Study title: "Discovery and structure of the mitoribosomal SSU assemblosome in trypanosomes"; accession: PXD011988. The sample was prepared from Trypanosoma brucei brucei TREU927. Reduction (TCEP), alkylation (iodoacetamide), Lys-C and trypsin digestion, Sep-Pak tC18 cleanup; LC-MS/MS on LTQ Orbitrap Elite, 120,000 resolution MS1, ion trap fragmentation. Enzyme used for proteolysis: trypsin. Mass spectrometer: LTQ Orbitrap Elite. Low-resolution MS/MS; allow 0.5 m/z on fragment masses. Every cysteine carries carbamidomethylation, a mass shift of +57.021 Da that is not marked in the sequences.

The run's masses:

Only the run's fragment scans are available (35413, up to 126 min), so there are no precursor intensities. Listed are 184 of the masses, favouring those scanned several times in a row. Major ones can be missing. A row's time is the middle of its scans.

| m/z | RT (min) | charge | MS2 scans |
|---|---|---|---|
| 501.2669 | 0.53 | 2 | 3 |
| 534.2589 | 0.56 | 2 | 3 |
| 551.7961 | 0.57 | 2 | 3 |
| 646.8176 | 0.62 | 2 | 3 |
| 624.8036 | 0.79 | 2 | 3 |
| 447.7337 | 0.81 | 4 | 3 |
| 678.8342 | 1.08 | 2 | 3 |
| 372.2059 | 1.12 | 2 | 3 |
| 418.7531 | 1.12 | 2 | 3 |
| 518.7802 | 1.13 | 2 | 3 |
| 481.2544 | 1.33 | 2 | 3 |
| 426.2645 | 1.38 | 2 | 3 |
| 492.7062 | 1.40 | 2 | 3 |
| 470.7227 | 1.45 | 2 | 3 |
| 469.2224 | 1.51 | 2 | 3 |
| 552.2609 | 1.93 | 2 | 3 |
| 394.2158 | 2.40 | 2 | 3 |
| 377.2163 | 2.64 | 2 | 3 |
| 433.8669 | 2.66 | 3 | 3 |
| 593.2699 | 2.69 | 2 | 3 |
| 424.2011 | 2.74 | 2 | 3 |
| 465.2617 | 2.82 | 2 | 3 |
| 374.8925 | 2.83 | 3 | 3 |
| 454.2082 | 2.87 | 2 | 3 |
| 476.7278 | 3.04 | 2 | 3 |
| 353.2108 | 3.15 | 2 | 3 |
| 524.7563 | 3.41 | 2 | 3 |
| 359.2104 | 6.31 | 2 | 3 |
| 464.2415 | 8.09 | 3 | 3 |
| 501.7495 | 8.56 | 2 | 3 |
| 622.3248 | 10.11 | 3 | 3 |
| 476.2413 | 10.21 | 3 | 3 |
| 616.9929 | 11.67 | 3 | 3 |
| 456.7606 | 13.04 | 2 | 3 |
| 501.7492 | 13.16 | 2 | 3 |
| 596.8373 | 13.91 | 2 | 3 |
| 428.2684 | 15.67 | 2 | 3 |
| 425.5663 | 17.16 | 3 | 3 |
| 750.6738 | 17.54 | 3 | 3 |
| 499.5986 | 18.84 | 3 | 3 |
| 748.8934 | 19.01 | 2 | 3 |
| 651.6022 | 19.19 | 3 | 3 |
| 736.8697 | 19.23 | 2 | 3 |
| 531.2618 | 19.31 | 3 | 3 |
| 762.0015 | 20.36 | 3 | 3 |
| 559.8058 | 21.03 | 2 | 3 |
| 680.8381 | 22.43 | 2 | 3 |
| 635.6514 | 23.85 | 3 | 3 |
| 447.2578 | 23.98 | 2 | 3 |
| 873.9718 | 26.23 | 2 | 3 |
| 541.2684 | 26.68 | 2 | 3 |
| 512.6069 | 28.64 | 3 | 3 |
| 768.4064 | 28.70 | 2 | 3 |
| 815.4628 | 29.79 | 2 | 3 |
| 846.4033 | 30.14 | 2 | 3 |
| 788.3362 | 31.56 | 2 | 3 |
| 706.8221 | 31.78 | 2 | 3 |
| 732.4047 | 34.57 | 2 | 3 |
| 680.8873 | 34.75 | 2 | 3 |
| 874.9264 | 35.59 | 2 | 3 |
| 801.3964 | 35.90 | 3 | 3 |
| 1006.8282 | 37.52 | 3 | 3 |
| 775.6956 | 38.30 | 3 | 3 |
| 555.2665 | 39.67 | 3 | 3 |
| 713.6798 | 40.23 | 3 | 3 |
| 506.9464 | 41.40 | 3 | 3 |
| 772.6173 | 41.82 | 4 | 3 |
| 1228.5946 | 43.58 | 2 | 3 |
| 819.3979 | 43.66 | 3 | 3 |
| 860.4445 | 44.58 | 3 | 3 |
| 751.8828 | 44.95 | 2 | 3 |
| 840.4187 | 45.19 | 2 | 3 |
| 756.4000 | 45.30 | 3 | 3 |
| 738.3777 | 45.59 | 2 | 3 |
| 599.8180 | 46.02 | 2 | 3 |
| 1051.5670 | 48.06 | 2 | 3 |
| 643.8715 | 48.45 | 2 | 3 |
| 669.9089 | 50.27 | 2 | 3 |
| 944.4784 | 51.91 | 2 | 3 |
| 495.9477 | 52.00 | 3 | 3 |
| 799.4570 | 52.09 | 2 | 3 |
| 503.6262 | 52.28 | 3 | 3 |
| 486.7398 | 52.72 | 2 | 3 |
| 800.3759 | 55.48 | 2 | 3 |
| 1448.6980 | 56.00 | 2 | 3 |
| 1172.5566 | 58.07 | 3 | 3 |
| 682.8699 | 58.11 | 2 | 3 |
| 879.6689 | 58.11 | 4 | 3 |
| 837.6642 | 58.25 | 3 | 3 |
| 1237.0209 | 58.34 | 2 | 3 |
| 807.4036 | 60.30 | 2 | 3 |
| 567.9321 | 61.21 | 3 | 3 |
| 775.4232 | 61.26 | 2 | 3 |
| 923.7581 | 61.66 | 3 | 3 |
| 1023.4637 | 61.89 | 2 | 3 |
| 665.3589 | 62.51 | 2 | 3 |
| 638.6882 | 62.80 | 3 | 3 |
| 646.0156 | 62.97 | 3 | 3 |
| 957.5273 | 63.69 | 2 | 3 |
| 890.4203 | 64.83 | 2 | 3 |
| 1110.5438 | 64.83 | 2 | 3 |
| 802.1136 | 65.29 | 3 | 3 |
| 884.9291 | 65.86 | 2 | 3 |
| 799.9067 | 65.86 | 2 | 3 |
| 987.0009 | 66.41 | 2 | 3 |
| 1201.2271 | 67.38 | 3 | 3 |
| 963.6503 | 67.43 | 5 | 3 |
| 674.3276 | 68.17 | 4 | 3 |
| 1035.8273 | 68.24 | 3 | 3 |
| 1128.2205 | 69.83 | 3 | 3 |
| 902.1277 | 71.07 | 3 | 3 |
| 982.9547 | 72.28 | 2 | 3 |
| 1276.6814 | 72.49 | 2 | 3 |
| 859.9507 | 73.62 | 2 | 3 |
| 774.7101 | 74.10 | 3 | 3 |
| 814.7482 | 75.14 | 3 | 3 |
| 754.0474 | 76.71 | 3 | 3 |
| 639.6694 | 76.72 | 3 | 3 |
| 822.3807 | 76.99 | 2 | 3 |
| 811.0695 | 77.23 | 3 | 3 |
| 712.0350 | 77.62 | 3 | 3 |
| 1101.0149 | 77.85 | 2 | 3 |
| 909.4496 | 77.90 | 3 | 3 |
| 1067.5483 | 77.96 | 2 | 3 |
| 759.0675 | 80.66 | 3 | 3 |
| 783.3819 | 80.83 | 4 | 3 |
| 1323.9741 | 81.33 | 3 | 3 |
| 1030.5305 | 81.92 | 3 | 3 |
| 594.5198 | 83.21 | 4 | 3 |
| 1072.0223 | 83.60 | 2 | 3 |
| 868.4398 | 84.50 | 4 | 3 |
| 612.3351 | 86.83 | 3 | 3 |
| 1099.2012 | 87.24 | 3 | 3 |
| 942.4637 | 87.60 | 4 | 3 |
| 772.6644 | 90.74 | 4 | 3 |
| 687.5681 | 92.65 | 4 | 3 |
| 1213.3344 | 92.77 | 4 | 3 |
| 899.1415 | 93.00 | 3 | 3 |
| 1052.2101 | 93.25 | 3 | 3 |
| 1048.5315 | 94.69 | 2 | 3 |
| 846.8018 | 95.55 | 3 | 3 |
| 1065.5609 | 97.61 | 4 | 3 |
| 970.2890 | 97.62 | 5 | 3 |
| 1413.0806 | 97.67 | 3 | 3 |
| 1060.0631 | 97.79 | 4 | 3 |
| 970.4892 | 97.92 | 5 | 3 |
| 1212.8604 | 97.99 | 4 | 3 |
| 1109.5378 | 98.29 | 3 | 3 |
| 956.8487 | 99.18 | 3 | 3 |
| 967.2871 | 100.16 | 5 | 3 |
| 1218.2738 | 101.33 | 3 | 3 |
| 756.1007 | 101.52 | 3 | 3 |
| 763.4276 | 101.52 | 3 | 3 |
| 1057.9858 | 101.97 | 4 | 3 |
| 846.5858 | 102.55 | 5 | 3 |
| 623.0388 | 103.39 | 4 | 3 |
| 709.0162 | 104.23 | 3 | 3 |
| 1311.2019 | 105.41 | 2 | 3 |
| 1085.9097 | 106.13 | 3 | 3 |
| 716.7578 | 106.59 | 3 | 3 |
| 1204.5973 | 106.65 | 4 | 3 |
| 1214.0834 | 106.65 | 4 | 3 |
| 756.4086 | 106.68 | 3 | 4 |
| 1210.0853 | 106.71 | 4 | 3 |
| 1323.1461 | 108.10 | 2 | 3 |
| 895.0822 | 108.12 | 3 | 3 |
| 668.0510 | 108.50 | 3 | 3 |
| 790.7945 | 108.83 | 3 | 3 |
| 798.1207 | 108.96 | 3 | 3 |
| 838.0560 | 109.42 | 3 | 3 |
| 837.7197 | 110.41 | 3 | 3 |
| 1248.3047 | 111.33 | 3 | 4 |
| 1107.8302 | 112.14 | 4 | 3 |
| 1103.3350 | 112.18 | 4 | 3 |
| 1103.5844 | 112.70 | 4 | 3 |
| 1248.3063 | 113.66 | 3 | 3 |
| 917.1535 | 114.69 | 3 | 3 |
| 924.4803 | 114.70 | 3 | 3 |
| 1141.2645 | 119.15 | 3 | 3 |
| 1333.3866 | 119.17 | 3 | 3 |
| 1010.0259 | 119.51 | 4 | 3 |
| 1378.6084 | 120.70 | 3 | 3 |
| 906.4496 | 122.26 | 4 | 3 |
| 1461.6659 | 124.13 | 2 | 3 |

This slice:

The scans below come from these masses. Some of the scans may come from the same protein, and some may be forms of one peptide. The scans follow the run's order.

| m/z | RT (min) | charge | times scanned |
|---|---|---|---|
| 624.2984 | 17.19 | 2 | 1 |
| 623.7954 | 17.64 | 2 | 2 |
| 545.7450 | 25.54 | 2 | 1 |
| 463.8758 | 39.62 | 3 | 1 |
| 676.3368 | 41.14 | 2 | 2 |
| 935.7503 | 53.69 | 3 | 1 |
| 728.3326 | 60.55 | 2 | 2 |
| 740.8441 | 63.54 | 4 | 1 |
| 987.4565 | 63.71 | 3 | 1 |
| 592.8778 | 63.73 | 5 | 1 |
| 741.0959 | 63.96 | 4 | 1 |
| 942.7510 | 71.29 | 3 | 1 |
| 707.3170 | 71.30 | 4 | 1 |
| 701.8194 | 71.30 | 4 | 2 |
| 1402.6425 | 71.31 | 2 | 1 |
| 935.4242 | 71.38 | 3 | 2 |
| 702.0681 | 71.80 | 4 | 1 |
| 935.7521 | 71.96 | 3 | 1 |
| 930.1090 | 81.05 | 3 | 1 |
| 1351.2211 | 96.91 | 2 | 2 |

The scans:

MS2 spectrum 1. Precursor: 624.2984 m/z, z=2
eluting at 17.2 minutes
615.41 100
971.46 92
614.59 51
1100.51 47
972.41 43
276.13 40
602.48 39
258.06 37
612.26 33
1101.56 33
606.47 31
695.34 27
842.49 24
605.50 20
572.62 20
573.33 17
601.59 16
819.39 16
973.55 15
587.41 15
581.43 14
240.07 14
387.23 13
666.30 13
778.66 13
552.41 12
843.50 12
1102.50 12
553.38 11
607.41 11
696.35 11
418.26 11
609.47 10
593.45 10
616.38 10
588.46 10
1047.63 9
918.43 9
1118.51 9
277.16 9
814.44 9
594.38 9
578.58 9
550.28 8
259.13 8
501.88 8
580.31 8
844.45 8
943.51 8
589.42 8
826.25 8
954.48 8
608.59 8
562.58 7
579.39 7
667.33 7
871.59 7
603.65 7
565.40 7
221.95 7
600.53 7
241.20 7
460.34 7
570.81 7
Best hit: RFNYNFEEK as its M+1 isotope
How sure: 99%
Next best: n/a
Protein: Tetratricopeptide repeat (Tb06.4F7.470, Q585Z1)
Peak annotations:
y2+	276.13
y3-H2O+	387.23
b3+	418.26
y4+	552.41
b4+	581.43
precursor-H2O++	614.59
y5+	666.30
b5+	695.34
b5+ isotope	696.35
a6+	814.44
b6+	842.49
b6+ isotope	843.50
b7-NH3+	954.48
b7+	971.46
b7+ isotope	972.41
b8+	1100.51
b8+ isotope	1101.56

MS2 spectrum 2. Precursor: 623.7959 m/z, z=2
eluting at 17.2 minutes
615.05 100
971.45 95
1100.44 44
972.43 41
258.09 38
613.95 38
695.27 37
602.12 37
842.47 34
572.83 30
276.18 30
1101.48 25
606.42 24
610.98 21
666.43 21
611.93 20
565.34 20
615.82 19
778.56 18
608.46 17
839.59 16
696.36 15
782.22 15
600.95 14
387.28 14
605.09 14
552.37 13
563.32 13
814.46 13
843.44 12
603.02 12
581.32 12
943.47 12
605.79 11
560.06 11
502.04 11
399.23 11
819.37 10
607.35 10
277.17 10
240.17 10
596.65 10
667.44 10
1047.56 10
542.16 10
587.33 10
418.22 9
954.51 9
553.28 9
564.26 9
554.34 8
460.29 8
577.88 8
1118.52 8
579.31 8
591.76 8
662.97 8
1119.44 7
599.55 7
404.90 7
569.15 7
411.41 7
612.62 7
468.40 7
Best hit: RFNYNFEEK
How sure: 99%
Next best: n/a
Protein: Tetratricopeptide repeat (Tb06.4F7.470, Q585Z1)
Peak annotations:
y2+ or a2+	276.18
y3-H2O+	387.28
b3+	418.22
y4+	552.37
b4-H2O+	563.32
b4+	581.32
precursor-H2O++	615.05
y5+	666.43
y5+ isotope	667.44
b5+	695.27
b5+ isotope	696.36
b6+	842.47
b6+ isotope	843.44
y7+	943.47
b7-NH3+	954.51
b7+	971.45
b7+ isotope	972.43
b8+	1100.44
b8+ isotope	1101.48

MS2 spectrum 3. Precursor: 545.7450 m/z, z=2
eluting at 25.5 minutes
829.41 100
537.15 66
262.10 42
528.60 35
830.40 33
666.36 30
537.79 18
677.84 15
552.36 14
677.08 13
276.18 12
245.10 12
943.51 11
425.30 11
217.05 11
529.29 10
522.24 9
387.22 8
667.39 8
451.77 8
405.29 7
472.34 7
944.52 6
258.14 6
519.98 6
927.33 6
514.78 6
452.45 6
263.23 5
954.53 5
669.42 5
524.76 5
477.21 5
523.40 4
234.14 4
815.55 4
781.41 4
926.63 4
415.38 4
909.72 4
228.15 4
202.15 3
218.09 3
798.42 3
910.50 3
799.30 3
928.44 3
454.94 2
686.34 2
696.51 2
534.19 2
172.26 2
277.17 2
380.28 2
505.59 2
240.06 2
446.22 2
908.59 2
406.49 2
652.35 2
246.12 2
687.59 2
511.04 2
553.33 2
Relative to scan 2, this peptide measures about 156.10 Da lighter. Shared peaks include scan 2's y4+, y5+ and y7+. Moved by the same mass: that scan's b3+ to 262.10 (b2+ here), b4+ to 425.30 (b3+ here), b6+ to 686.34 (b5+ here), b7+ to 815.55 (b6+ here).
Best hit: FNYNFEEK
How sure: 99%
Next best: n/a
Protein: Tetratricopeptide repeat (Tb06.4F7.470, Q585Z1)
Peak annotations:
a2+	234.14
b2-NH3+	245.10
y2-H2O+	258.14
b2+	262.10
y2+	276.18
y3-H2O+	387.22
y3+	405.29
b3+	425.30
y7++	472.34
b4-NH3+	522.24
precursor-H2O++	537.15
y4+	552.36
y4+ isotope	553.33
y5+	666.36
y5+ isotope	667.39
b5-NH3+	669.42
b5+	686.34
b6-NH3+	798.42
b6+	815.55
y6+	829.41
y6+ isotope	830.40
y7+	943.51

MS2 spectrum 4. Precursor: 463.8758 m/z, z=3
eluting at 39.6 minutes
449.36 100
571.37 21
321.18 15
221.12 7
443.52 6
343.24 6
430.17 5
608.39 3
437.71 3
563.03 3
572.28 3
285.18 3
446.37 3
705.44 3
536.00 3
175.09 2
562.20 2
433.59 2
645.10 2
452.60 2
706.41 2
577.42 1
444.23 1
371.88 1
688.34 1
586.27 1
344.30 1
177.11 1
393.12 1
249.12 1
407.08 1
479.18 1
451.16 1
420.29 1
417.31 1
Best hit: TFALVDQCLER with a calcium ion in place of two protons (+37.947 Da) (unlocalised)
How sure: 90%
Next best: n/a
Protein: Tetratricopeptide repeat (Tb06.4F7.470, Q585Z1)
Peak annotations:
y1+	175.09
a2+	221.12
b6++	343.24
y8++	536.00
y9++	571.37
b10++	608.39
y5+	705.44
y5+ isotope	706.41

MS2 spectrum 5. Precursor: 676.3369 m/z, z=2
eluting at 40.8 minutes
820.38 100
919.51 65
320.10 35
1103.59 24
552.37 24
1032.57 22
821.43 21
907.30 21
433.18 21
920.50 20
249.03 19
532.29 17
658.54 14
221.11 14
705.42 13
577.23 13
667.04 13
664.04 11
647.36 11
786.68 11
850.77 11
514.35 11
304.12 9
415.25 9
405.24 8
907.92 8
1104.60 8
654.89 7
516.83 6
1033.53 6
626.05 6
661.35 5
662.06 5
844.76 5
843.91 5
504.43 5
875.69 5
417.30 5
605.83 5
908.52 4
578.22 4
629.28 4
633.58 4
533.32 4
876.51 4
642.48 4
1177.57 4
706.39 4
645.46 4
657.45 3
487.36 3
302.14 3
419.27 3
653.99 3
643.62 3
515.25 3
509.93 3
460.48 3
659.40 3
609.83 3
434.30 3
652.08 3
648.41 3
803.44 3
Compared with scan 4, this peptide measures about 37.95 Da lighter. Recurring here: scan 4's y5+. Moved by the same mass, divided by the ion's charge: that scan's y8++ to 516.83, y9++ to 552.37.
Best hit: TFALVDQCLER
How sure: 99%
Next best: n/a
Protein: Tetratricopeptide repeat (Tb06.4F7.470, Q585Z1)
Peak annotations:
a2+	221.11
b2+	249.03
b3-H2O+	302.14
y2+	304.12
b3+	320.10
a4+	405.24
b4-H2O+	415.25
y3+	417.30
b4+	433.18
b4+ isotope	434.30
b5-H2O+	514.35
b5-H2O+ isotope	515.25
y8++	516.83
b5+	532.29
b5+ isotope	533.32
y9++	552.37
y4+	577.23
y4+ isotope	578.22
y10++	626.05
b6-H2O+	629.28
b6+	647.36
b6+ isotope	648.41
y5+	705.42
y5+ isotope	706.39
y6-NH3+	803.44
y6+	820.38
y6+ isotope	821.43
y7+	919.51
y7+ isotope	920.50
y8+	1032.57
y8+ isotope	1033.53
y9+	1103.59
y9+ isotope	1104.60
b10+	1177.57

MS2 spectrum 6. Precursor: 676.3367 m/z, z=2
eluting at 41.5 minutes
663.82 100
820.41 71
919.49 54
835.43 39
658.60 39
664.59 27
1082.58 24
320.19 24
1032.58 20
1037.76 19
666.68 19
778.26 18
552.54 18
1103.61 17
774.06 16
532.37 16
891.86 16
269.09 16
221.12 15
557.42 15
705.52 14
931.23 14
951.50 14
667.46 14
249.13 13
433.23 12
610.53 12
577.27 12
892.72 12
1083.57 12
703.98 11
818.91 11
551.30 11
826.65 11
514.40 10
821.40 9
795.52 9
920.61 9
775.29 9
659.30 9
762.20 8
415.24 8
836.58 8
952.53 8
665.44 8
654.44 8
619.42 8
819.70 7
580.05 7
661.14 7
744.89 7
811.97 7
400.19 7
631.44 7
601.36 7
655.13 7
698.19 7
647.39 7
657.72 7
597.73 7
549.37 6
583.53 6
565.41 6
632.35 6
The same precursor as scan 5. Shared peaks include that scan's b6+, y4+, y5+, y6+, y7+, y8+, y9+ and y9++.
Best hit: TFALVDQCLER
How sure: 99%
Next best: n/a
Protein: Tetratricopeptide repeat (Tb06.4F7.470, Q585Z1)
Peak annotations:
a2+	221.12
b2+	249.13
b3+	320.19
y3-NH3+	400.19
b4-H2O+	415.24
b4+	433.23
b5-H2O+	514.40
b5+	532.37
y9++	552.54
y4+	577.27
a6+	619.42
b6+	647.39
y5+	705.52
y6+	820.41
y6+ isotope	821.40
y7+	919.49
y7+ isotope	920.61
y8+	1032.58
y9+	1103.61

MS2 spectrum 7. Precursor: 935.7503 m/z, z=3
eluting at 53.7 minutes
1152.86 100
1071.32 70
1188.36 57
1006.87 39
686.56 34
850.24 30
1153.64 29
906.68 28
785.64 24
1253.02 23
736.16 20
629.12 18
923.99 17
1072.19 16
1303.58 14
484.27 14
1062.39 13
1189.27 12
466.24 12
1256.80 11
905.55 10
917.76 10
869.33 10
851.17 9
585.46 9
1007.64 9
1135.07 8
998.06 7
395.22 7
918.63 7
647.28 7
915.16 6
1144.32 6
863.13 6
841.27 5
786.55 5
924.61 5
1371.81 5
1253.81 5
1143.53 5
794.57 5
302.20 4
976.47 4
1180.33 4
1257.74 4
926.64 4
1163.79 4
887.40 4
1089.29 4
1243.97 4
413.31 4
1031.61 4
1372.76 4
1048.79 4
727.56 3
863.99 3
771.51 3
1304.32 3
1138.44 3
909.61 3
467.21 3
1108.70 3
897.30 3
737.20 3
Best hit: EATEAYEEALEVVNSFHN[+0.9840]WGESHR
How sure: 65%
Next best: EATEAYEEALEVVN[+0.9840]SFHNWGESHR (30%)
These differ only in where the modification sits.
Protein: Tetratricopeptide repeat (Tb06.4F7.470, Q585Z1)
Peak annotations for the leading candidate:
b3+	302.20
b5-H2O+	484.27
y5+	585.46
b6-H2O+	647.28
y11++	686.56
y12++	736.16
y6+	771.51
y13++	785.64
y14++	850.24
y7-NH3+ or y22+++	869.33
y15++	906.68
b9-H2O+	976.47
y17++	1006.87
y18-H2O++ or y18-NH3++	1062.39
y18++	1071.32
y19++	1152.86
y20++	1188.36
y21++	1253.02
y22++	1303.58

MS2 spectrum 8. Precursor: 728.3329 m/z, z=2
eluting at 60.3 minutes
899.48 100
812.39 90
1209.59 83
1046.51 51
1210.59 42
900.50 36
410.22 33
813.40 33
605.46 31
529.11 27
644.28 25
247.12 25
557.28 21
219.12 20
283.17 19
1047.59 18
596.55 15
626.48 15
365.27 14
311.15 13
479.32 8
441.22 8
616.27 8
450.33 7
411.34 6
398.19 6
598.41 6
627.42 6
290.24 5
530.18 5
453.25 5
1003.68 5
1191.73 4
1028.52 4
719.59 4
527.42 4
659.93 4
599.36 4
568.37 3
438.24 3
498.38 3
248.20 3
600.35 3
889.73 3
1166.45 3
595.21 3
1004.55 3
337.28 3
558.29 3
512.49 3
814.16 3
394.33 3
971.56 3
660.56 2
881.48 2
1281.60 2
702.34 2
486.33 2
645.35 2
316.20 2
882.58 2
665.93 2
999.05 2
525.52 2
Best hit: FVYFSPFDYDR
How sure: 99%
Next best: n/a
Protein: Tetratricopeptide repeat (Tb06.4F7.470, Q585Z1)
Peak annotations:
a2+	219.12
b2+	247.12
y2+	290.24
b3+	410.22
b3+ isotope	411.34
y7-H2O++	441.22
y7++	450.33
y3+	453.25
b4+	557.28
b4+ isotope	558.29
y4+	568.37
y9-H2O++	596.55
y9++	605.46
a5+	616.27
b5+	644.28
b5+ isotope	645.35
y6+	812.39
y6+ isotope	813.40
y7-H2O+	881.48
y7+	899.48
y7+ isotope	900.50
y8-H2O+	1028.52
y8+	1046.51
y8+ isotope	1047.59
b9+	1166.45
y9+	1209.59
y9+ isotope	1210.59
b10+	1281.60

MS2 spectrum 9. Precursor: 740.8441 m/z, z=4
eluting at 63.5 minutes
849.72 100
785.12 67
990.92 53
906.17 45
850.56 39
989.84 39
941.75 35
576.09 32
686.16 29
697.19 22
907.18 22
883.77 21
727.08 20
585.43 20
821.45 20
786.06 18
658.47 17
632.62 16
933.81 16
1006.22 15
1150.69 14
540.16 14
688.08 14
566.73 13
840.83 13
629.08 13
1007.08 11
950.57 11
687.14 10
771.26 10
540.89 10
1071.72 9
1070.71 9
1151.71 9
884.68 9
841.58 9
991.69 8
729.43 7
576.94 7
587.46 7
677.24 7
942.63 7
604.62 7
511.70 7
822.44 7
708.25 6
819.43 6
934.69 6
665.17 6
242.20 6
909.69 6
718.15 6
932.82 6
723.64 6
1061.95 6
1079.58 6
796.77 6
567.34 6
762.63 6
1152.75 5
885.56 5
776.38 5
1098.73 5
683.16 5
Best hit: REATEAYEEALEVVNSFHNWGESHR
How sure: 99%
Next best: n/a
Protein: Tetratricopeptide repeat (Tb06.4F7.470, Q585Z1)
Peak annotations:
y5-H2O+	567.34
b10++	576.09
y5+	585.43
b5+	587.46
y15+++	604.62
y10++	629.08
b11++	632.62
b6+	658.47
y11++	686.16
b12-H2O++	688.08
b12++	697.19
y6+	771.26
y13++	785.12
b7+	821.45
b7+ isotope	822.44
y14++	849.72
y15++	906.17
y16++	941.75
b8+	950.57
y17++	1006.22
y18++	1070.71
b9+	1079.58
b10+	1150.69
b10+ isotope	1151.71

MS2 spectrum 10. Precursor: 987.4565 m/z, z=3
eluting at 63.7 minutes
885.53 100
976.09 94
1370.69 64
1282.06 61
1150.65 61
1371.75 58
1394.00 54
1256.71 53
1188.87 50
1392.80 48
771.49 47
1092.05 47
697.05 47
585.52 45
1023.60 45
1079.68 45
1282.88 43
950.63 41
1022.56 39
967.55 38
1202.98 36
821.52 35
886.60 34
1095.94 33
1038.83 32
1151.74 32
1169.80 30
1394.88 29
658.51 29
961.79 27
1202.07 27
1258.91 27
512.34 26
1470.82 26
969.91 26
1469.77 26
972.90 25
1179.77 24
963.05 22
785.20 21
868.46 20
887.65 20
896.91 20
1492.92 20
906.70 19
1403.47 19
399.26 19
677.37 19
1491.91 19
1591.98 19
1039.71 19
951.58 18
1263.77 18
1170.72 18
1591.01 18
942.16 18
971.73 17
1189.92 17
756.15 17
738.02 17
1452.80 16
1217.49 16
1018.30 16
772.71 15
Same neutral mass as scan 9, in a different charge state and at about the same time. Recurring here: that scan's b6+, b7+, b8+, b9+, b10+, b12++, y6+ and y13++.
Best hit: REATEAYEEALEVVNSFHNWGESHR
How sure: 99%
Next best: n/a
Protein: Tetratricopeptide repeat (Tb06.4F7.470, Q585Z1)
Peak annotations:
y3+	399.26
y5+ or y9++	585.52
b6+	658.51
b12++	697.05
y6+	771.49
y13++	785.20
b7+	821.52
y7-NH3+	868.46
y7+	885.53
y7+ isotope	886.60
b16++ or y15-H2O++	896.91
b8+	950.63
b8+ isotope	951.58
b17++	969.91
y8+	1022.56
b18++	1038.83
b9+	1079.68
b19++	1095.94
b10+	1150.65
b10+ isotope	1151.74
y9+	1169.80
y9+ isotope	1170.72
b20-H2O++	1179.77
b20++	1188.87
b21++	1217.49
y10+	1256.71
b11+	1263.77
b22++	1282.06
y11+	1370.69
y11+ isotope	1371.75
b12+	1392.80
b24++	1394.00
y12-NH3+	1452.80
y12+	1469.77
y12+ isotope	1470.82
b13+	1491.91
b13+ isotope	1492.92
b14+	1591.01
b14+ isotope	1591.98

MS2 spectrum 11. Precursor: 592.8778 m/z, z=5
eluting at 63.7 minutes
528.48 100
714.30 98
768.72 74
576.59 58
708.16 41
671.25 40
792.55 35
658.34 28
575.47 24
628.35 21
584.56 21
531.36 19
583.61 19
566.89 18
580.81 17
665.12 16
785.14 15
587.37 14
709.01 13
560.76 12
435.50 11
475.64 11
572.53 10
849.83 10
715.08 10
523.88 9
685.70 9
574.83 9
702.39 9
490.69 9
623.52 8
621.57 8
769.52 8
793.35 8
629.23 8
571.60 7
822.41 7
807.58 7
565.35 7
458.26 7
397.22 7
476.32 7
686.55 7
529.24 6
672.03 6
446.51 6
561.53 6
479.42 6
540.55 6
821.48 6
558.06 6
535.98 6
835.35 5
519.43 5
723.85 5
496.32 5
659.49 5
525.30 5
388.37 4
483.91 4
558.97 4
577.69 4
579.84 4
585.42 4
Same neutral mass as scan 10, at another charge and at about the same time. Recurring here: that scan's b6+, b7+ and y13++.
Best hit: REATEAYEEALEVVNSFHNWGESHR
How sure: 95%
Next best: n/a
Protein: Tetratricopeptide repeat (Tb06.4F7.470, Q585Z1)
Peak annotations:
b4+	458.26
y13+++	523.88
y4+	528.48
y14+++ or b10-H2O++	566.89
b5+	587.37
b6+	658.34
b6+ isotope	659.49
y17+++	671.25
y18+++	714.30
y19+++	768.72
y13++	785.14
b7+	821.48
y14++	849.83

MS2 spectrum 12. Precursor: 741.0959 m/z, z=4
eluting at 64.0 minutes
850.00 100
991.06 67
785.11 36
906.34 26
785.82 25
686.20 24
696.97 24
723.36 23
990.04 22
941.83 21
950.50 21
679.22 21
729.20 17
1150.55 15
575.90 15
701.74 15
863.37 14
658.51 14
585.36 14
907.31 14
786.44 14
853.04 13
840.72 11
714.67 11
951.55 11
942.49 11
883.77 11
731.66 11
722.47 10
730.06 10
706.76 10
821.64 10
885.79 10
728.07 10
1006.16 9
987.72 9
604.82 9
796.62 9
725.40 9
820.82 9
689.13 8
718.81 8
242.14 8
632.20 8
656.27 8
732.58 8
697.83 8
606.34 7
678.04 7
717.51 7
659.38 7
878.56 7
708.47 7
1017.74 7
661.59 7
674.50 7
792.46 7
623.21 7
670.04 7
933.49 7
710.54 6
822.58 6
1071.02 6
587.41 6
Best hit: REATEAYEEALEVVN[+0.9840]SFHNWGESHR
How sure: 35%
Next best: REATEAYEEALEVVNSFHN[+0.9840]WGESHR (30%); REATEAYEEALEVVNSFHNWGESHR as its M+1 isotope (25%)
Deamidation and a 13C precursor both add about 1 Da.
Protein: Tetratricopeptide repeat (Tb06.4F7.470, Q585Z1)
Peak annotations for the leading candidate:
b10++	575.90
y5+	585.36
b5+	587.41
y15+++	604.82
b6+	658.51
b6+ isotope	659.38
b12++	696.97
y18+++	714.67
y13++	785.11
b7+	821.64
b7+ isotope	822.58
y14++	850.00
y15++	906.34
b8+	950.50
b8+ isotope	951.55
y18++	1071.02
b10+	1150.55

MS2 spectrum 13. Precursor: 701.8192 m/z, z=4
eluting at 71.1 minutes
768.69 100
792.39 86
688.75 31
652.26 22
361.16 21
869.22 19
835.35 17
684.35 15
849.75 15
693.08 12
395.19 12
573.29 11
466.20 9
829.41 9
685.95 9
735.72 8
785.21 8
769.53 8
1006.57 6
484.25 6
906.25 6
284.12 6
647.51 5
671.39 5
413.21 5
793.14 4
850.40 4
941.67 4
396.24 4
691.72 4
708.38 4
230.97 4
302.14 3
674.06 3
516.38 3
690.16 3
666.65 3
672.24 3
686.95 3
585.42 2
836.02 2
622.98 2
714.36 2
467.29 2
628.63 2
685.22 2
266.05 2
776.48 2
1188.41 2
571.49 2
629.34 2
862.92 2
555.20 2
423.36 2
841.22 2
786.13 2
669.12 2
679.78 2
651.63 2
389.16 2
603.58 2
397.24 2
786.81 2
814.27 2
Compared with scan 9, the neutral mass is about 156.10 Da lighter. Recurring here: that scan's y11++, y13++, y14++ and y16++.
Best hit: EATEAYEEALEVVNSFHNWGESHR
How sure: 99%
Next best: n/a
Protein: Tetratricopeptide repeat (Tb06.4F7.470, Q585Z1)
Peak annotations:
b3-H2O+	284.12
b3+	302.14
b4-H2O+	413.21
b5-H2O+	484.25
y11++	685.95
y12++	735.72
y19+++	768.69
y13++	785.21
y20+++	792.39
y21-H2O+++ or y21-NH3+++	829.41
y21+++	835.35
y14++	849.75
y22+++	869.22
y16++	941.67

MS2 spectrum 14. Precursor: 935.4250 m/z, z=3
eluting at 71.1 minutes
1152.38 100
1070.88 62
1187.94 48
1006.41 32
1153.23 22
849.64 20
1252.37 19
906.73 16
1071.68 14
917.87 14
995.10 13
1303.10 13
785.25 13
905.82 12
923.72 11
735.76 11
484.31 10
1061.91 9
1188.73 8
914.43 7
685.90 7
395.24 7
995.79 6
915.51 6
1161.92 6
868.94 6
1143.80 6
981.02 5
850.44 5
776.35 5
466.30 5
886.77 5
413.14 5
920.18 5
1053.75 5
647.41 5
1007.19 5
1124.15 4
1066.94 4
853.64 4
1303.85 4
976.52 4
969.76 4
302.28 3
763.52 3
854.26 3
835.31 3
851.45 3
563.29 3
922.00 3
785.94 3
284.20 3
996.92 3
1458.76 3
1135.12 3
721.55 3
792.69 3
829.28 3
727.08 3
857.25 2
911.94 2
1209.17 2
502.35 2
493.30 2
Same neutral mass as scan 13, at another charge and at about the same time. The peaks in common include scan 13's b3+, y11++, y12++, y13++ and y14++.
Best hit: EATEAYEEALEVVNSFHNWGESHR
How sure: 90%
Next best: n/a
Protein: Tetratricopeptide repeat (Tb06.4F7.470, Q585Z1)
Peak annotations:
b3+	302.28
b4-H2O+	413.14
b5-H2O+	484.31
b5+	502.35
y11++	685.90
y12++	735.76
y13++	785.25
y14++	849.64
y15++	905.82
y17++	1006.41
y18-H2O++ or y18-NH3++	1061.91
y18++	1070.88
y19++	1152.38
y20++	1187.94
y21++	1252.37

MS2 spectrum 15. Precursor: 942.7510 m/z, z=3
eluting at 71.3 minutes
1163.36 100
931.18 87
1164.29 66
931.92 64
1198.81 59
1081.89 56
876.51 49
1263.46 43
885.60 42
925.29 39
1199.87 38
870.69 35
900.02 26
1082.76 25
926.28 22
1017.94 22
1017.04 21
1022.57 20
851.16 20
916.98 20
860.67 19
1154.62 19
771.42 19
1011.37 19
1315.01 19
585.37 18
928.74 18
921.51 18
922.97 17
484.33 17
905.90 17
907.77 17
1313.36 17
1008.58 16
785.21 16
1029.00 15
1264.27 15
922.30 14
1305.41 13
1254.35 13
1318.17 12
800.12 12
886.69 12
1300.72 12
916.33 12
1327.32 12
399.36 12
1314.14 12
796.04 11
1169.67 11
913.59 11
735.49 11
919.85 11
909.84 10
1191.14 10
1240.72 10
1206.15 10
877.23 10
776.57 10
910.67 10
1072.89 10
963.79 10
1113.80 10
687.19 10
Compared with scan 14, the neutral mass is about 21.98 Da heavier. The peaks in common include that scan's y12++ and y13++. Moved by the same mass, divided by the ion's charge: scan 14's y14++ to 860.67, y15++ to 916.98, y17++ to 1017.04, y18++ to 1081.89, y19++ to 1163.36.
Best hit: EATEAYEEALEVVNSFHNWGESHR with a sodium ion in place of a proton (+21.982 Da) (unlocalised)
How sure: 90%
Next best: n/a
Protein: Tetratricopeptide repeat (Tb06.4F7.470, Q585Z1)
Peak annotations:
y3+	399.36
b5-H2O+	484.33
y5+	585.37
y12++	735.49
y6+	771.42
y13++	785.21
y14++	860.67
y22+++	876.51
y7+	885.60
y7+ isotope	886.69
y23+++	900.02
y15++	916.98
y17++	1017.04
y8+	1022.57
y18++	1081.89
y19++	1163.36
y9+	1169.67
y20++	1198.81
y21++	1263.46

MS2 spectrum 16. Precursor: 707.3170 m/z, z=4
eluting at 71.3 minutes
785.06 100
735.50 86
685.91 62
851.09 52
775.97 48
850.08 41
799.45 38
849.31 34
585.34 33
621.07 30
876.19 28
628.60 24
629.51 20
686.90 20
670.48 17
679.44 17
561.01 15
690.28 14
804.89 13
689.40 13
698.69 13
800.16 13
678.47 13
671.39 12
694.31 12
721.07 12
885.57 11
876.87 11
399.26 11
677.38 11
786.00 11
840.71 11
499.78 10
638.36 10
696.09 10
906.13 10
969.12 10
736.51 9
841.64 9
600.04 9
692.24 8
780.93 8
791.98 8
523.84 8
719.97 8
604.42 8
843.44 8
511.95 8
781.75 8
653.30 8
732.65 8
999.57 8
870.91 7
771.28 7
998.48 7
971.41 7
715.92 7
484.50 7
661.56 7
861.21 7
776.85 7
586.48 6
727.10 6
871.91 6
Same neutral mass as scan 15, in a different charge state and at about the same time. A modification may sit on another residue here, which would move the fragments between the two sites. Shared peaks include that scan's y3+, y5+, y6+, y7+, y12++ and y13++.
Best hit: EATEAYEEALEVVNSFHNWGESHR, carrying a sodium ion in place of a proton (+21.982 Da) at an undetermined site
How sure: 90%
Next best: n/a
Protein: Tetratricopeptide repeat (Tb06.4F7.470, Q585Z1)
Peak annotations:
y3+	399.26
y8++	511.95
y5+	585.34
y5+ isotope	586.48
b12-H2O++	670.48
b12++	679.44
y11++	685.91
b13-H2O++	719.97
y12++	735.50
y6+	771.28
y13++	785.06
y14++	849.31
y7+	885.57
y15++	906.13
b17++	971.41
b9-H2O+	998.48

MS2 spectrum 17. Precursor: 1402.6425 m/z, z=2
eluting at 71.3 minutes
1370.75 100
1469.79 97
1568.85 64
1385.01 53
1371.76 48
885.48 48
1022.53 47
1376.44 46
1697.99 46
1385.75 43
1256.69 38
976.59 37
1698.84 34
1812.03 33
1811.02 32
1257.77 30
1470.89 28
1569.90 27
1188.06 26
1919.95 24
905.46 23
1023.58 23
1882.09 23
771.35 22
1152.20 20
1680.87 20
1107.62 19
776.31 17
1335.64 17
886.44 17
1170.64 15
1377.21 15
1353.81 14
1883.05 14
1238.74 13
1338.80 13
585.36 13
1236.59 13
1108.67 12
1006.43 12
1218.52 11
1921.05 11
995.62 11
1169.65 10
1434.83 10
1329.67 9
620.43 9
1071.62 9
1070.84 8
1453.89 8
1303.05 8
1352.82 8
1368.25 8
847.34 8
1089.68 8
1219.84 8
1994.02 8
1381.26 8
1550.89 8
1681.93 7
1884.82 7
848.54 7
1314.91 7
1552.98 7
The same neutral mass as scan 14, in a different charge state and at about the same time. Shared peaks include that scan's y17++, y18++ and y19++.
Best hit: EATEAYEEALEVVNSFHNWGESHR
How sure: 90%
Next best: n/a
Protein: Tetratricopeptide repeat (Tb06.4F7.470, Q585Z1)
Peak annotations:
y5+	585.36
y6+	771.35
y7+	885.48
y7+ isotope	886.44
b8-H2O+	905.46
b9-H2O+	976.59
y17++	1006.43
y8+	1022.53
y8+ isotope	1023.58
y18++	1070.84
b10-H2O+	1089.68
b10+	1107.62
b10+ isotope	1108.67
y19++	1152.20
y9+	1169.65
b11-H2O+	1218.52
b11+	1236.59
y10+	1256.69
y10+ isotope	1257.77
b12+	1335.64
y11+	1370.75
y11+ isotope	1371.76
b13+	1434.83
y12+	1469.79
y12+ isotope	1470.89
y13-H2O+	1550.89
y13+	1568.85
y13+ isotope	1569.90
y14-NH3+	1680.87
y14-NH3+ isotope	1681.93
y14+	1697.99
y14+ isotope	1698.84
y15+	1811.02
y15+ isotope	1812.03
y16+	1882.09
y16+ isotope	1883.05
b17+	1919.95
b17+ isotope	1921.05
y17-NH3+	1994.02

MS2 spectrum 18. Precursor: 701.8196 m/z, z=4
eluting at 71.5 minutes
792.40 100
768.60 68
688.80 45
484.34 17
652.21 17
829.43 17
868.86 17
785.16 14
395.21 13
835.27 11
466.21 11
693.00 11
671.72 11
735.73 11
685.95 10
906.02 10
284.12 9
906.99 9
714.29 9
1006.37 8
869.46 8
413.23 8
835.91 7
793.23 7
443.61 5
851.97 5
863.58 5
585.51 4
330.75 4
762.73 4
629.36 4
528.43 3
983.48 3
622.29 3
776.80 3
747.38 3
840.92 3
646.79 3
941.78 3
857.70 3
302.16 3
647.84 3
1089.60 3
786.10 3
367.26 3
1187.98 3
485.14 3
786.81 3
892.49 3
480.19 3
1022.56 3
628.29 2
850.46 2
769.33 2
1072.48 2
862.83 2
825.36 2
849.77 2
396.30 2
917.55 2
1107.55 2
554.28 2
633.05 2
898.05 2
Same precursor as scan 13 and at about the same time. Shared peaks include scan 13's b3+, y11++, y12++, y13++, y19+++, y20+++, y21+++ and y22+++.
Best hit: EATEAYEEALEVVNSFHNWGESHR
How sure: 99%
Next best: n/a
Protein: Tetratricopeptide repeat (Tb06.4F7.470, Q585Z1)
Peak annotations:
b3-H2O+	284.12
b3+	302.16
b4-H2O+	413.23
b5-H2O+	484.34
b5-H2O+ isotope	485.14
y4+	528.43
y11++	685.95
y18+++	714.29
y12++	735.73
y19+++	768.60
y13++	785.16
y20+++	792.40
y21+++	835.27
y22+++	868.86
y15++	906.02
y8+	1022.56
b10+	1107.55

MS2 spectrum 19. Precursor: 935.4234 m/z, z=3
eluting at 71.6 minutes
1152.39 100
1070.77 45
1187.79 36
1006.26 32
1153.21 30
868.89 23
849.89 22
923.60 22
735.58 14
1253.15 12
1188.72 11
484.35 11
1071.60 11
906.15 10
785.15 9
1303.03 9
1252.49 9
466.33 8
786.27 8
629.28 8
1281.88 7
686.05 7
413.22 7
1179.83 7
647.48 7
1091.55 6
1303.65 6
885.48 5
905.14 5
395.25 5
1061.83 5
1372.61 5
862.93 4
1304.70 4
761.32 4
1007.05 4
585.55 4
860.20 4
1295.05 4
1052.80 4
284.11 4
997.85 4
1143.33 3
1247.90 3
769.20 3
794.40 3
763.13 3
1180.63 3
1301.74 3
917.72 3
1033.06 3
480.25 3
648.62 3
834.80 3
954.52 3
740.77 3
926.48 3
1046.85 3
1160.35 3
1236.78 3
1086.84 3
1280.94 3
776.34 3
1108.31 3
Same neutral mass as scan 13, in a different charge state. The peaks in common include that scan's y12++, y13++, y14++ and y22+++.
Best hit: EATEAYEEALEVVNSFHNWGESHR
How sure: 99%
Next best: n/a
Protein: Tetratricopeptide repeat (Tb06.4F7.470, Q585Z1)
Peak annotations:
b4-H2O+	413.22
b5-H2O+	484.35
y12++	735.58
y13++	785.15
b7+	794.40
y14++	849.89
y22+++	868.89
y7+	885.48
y15++	906.15
b8+	923.60
y17++	1006.26
y18++	1070.77
y19++	1152.39
y20++	1187.79
y21++	1252.49
y22++	1303.03

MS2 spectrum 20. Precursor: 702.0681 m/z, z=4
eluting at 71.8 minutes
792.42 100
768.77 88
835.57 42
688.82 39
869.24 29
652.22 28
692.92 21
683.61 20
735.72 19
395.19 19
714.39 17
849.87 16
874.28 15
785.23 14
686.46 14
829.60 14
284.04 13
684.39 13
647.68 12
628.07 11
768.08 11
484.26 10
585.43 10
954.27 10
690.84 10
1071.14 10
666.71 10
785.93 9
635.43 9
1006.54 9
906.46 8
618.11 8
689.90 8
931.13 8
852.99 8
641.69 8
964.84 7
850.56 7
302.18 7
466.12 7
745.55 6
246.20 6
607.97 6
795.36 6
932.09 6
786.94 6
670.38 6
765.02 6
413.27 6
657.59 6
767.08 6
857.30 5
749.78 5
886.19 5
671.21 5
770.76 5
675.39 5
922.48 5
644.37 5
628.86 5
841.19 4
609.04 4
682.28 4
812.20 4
Compared with scan 17, the neutral mass is about 0.97 Da heavier. Shared peaks include scan 17's y5+, y17++ and y18++.
Best hit: EATEAYEEALEVVNSFHN[+0.9840]WGESHR
How sure: 55%
Next best: EATEAYEEALEVVN[+0.9840]SFHNWGESHR (35%)
These differ only in where the modification sits.
Protein: Tetratricopeptide repeat (Tb06.4F7.470, Q585Z1)
Peak annotations for the leading candidate:
b3-H2O+	284.04
b3+	302.18
b5-H2O+	484.26
y5+	585.43
y11++	686.46
y18+++	714.39
y12++	735.72
y19+++	768.77
y13++	785.23
y20+++	792.42
y21+++	835.57
y14++	849.87
y22+++ or y7-NH3+	869.24
y15++	906.46
y17++	1006.54
y18++	1071.14

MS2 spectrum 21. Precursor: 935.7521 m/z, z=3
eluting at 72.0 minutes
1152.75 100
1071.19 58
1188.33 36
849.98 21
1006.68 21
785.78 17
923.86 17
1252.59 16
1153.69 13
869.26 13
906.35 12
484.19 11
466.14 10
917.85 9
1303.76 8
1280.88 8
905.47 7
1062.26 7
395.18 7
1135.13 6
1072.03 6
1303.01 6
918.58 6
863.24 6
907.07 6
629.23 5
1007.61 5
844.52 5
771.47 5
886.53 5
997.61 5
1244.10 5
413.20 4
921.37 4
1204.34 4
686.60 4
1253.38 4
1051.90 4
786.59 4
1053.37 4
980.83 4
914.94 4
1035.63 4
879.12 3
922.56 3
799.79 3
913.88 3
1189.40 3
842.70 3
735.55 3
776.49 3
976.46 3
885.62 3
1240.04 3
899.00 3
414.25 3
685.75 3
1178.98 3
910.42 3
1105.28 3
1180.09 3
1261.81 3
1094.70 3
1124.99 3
Relative to scan 17, the neutral mass is about 0.96 Da heavier. Recurring here: scan 17's y6+, y17++ and y18++.
Best hit: EATEAYEEALEVVNSFHN[+0.9840]WGESHR
How sure: 80%
Next best: EATEAYEEALEVVN[+0.9840]SFHNWGESHR (10%)
These differ only in where the modification sits.
Protein: Tetratricopeptide repeat (Tb06.4F7.470, Q585Z1)
Peak annotations for the leading candidate:
b4-H2O+	413.20
b5-H2O+	484.19
y6+	771.47
y13++	785.78
y14++	849.98
y22+++ or y7-NH3+	869.26
y15++	906.35
b9-H2O+	976.46
y17++	1006.68
y18++	1071.19
y19++	1152.75
y20++	1188.33
y21++	1252.59

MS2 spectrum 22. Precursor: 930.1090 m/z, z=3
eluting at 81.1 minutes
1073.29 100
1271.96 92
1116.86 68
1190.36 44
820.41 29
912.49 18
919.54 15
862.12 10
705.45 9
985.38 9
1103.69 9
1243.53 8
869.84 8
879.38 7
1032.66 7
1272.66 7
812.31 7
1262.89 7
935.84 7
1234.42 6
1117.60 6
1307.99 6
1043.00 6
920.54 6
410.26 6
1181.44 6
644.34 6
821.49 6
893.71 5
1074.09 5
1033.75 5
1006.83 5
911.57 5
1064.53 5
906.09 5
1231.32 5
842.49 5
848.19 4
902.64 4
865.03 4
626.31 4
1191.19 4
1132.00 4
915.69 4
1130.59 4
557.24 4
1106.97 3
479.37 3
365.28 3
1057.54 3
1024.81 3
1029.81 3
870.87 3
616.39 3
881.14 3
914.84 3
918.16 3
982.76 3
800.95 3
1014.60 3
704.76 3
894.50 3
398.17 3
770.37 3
Relative to scan 8, the neutral mass is about 1332.65 Da heavier. Shared peaks include scan 8's b3+ and b5+. Shifted by that mass, divided by the ion's charge: that scan's y7++ to 1116.86 (y18++ here), y9++ to 1271.96 (y20++ here).
Best hit: FVYFSPFDYDRTFALVDQCLER
How sure: 99%
Next best: n/a
Protein: Tetratricopeptide repeat (Tb06.4F7.470, Q585Z1)
Peak annotations:
b3+	410.26
b5+	644.34
y5+	705.45
y6+	820.41
y6+ isotope	821.49
y14++	893.71
y7+	919.54
y7+ isotope	920.54
b16++	985.38
y8-H2O+	1014.60
y8+	1032.66
y8+ isotope	1033.75
y17++	1073.29
y9+	1103.69
y18++	1116.86
y19++	1190.36
b20++	1243.53
y20++	1271.96

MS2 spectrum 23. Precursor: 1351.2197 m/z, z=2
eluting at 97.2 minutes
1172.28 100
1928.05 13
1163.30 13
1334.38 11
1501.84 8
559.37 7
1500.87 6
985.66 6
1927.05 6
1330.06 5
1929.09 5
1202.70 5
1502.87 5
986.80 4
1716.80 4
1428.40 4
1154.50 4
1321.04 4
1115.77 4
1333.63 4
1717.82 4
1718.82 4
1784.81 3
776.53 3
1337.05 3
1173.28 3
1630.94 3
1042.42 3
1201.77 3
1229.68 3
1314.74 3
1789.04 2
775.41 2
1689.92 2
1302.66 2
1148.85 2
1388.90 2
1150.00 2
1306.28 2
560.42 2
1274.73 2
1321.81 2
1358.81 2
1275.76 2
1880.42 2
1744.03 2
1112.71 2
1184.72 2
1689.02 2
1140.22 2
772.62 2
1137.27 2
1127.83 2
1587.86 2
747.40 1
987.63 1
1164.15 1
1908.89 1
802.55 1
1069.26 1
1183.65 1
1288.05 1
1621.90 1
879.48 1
Best hit: MLDASTRPSLELICEALLELGITR
How sure: 90%
Next best: n/a
Protein: Tetratricopeptide repeat (Tb06.4F7.470, Q585Z1)
Peak annotations:
y5+	559.37
y5+ isotope	560.42
b7+	775.41
y9+	985.66
y9+ isotope	986.80
y11+	1274.73
y11+ isotope	1275.76
b12+	1314.74
y13+	1500.87
b14+	1587.86
b15+	1716.80
b15+ isotope	1717.82
y17+	1927.05

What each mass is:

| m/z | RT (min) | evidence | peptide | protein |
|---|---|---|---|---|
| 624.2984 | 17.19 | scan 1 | RFNYNFEEK as its M+1 isotope | Tb06.4F7.470 |
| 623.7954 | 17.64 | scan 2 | RFNYNFEEK | Tb06.4F7.470 |
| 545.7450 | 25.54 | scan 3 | FNYNFEEK | Tb06.4F7.470 |
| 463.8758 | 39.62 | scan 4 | TFALVDQCLER with a calcium ion in place of two protons (+37.947 Da); the site is not settled | Tb06.4F7.470 |
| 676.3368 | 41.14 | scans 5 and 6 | TFALVDQCLER | Tb06.4F7.470 |
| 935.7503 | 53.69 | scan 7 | EATEAYEEALEVVNSFHN[+0.9840]WGESHR (site uncertain) | Tb06.4F7.470 |
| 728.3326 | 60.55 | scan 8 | FVYFSPFDYDR | Tb06.4F7.470 |
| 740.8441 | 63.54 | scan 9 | REATEAYEEALEVVNSFHNWGESHR | Tb06.4F7.470 |
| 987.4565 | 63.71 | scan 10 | REATEAYEEALEVVNSFHNWGESHR | Tb06.4F7.470 |
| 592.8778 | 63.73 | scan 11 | REATEAYEEALEVVNSFHNWGESHR | Tb06.4F7.470 |
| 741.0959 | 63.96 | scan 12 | REATEAYEEALEVVN[+0.9840]SFHNWGESHR (uncertain) | Tb06.4F7.470 |
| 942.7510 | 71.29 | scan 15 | EATEAYEEALEVVNSFHNWGESHR with a sodium ion in place of a proton (+21.982 Da) (unlocalised) | Tb06.4F7.470 |
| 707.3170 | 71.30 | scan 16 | EATEAYEEALEVVNSFHNWGESHR plus a sodium ion in place of a proton (+21.982 Da), site not determined | Tb06.4F7.470 |
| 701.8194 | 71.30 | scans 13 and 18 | EATEAYEEALEVVNSFHNWGESHR | Tb06.4F7.470 |
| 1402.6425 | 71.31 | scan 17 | EATEAYEEALEVVNSFHNWGESHR | Tb06.4F7.470 |
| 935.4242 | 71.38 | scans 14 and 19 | EATEAYEEALEVVNSFHNWGESHR | Tb06.4F7.470 |
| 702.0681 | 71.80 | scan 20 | EATEAYEEALEVVNSFHN[+0.9840]WGESHR (site uncertain) | Tb06.4F7.470 |
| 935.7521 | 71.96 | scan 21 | EATEAYEEALEVVNSFHN[+0.9840]WGESHR (site uncertain) | Tb06.4F7.470 |
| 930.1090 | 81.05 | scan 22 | FVYFSPFDYDRTFALVDQCLER | Tb06.4F7.470 |
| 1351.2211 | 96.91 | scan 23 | MLDASTRPSLELICEALLELGITR | Tb06.4F7.470 |

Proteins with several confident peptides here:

- Scans 1, 2, 3, 4, 5, 6, 7, 8, 9, 10, 11, 12, 13, 14, 15, 16, 17, 18, 19, 20, 21, 22 and 23: 8 peptides of Tetratricopeptide repeat (Tb06.4F7.470, Q585Z1). These scans cover residues 197-220, 227-251 and 262-292 of its 426 residues.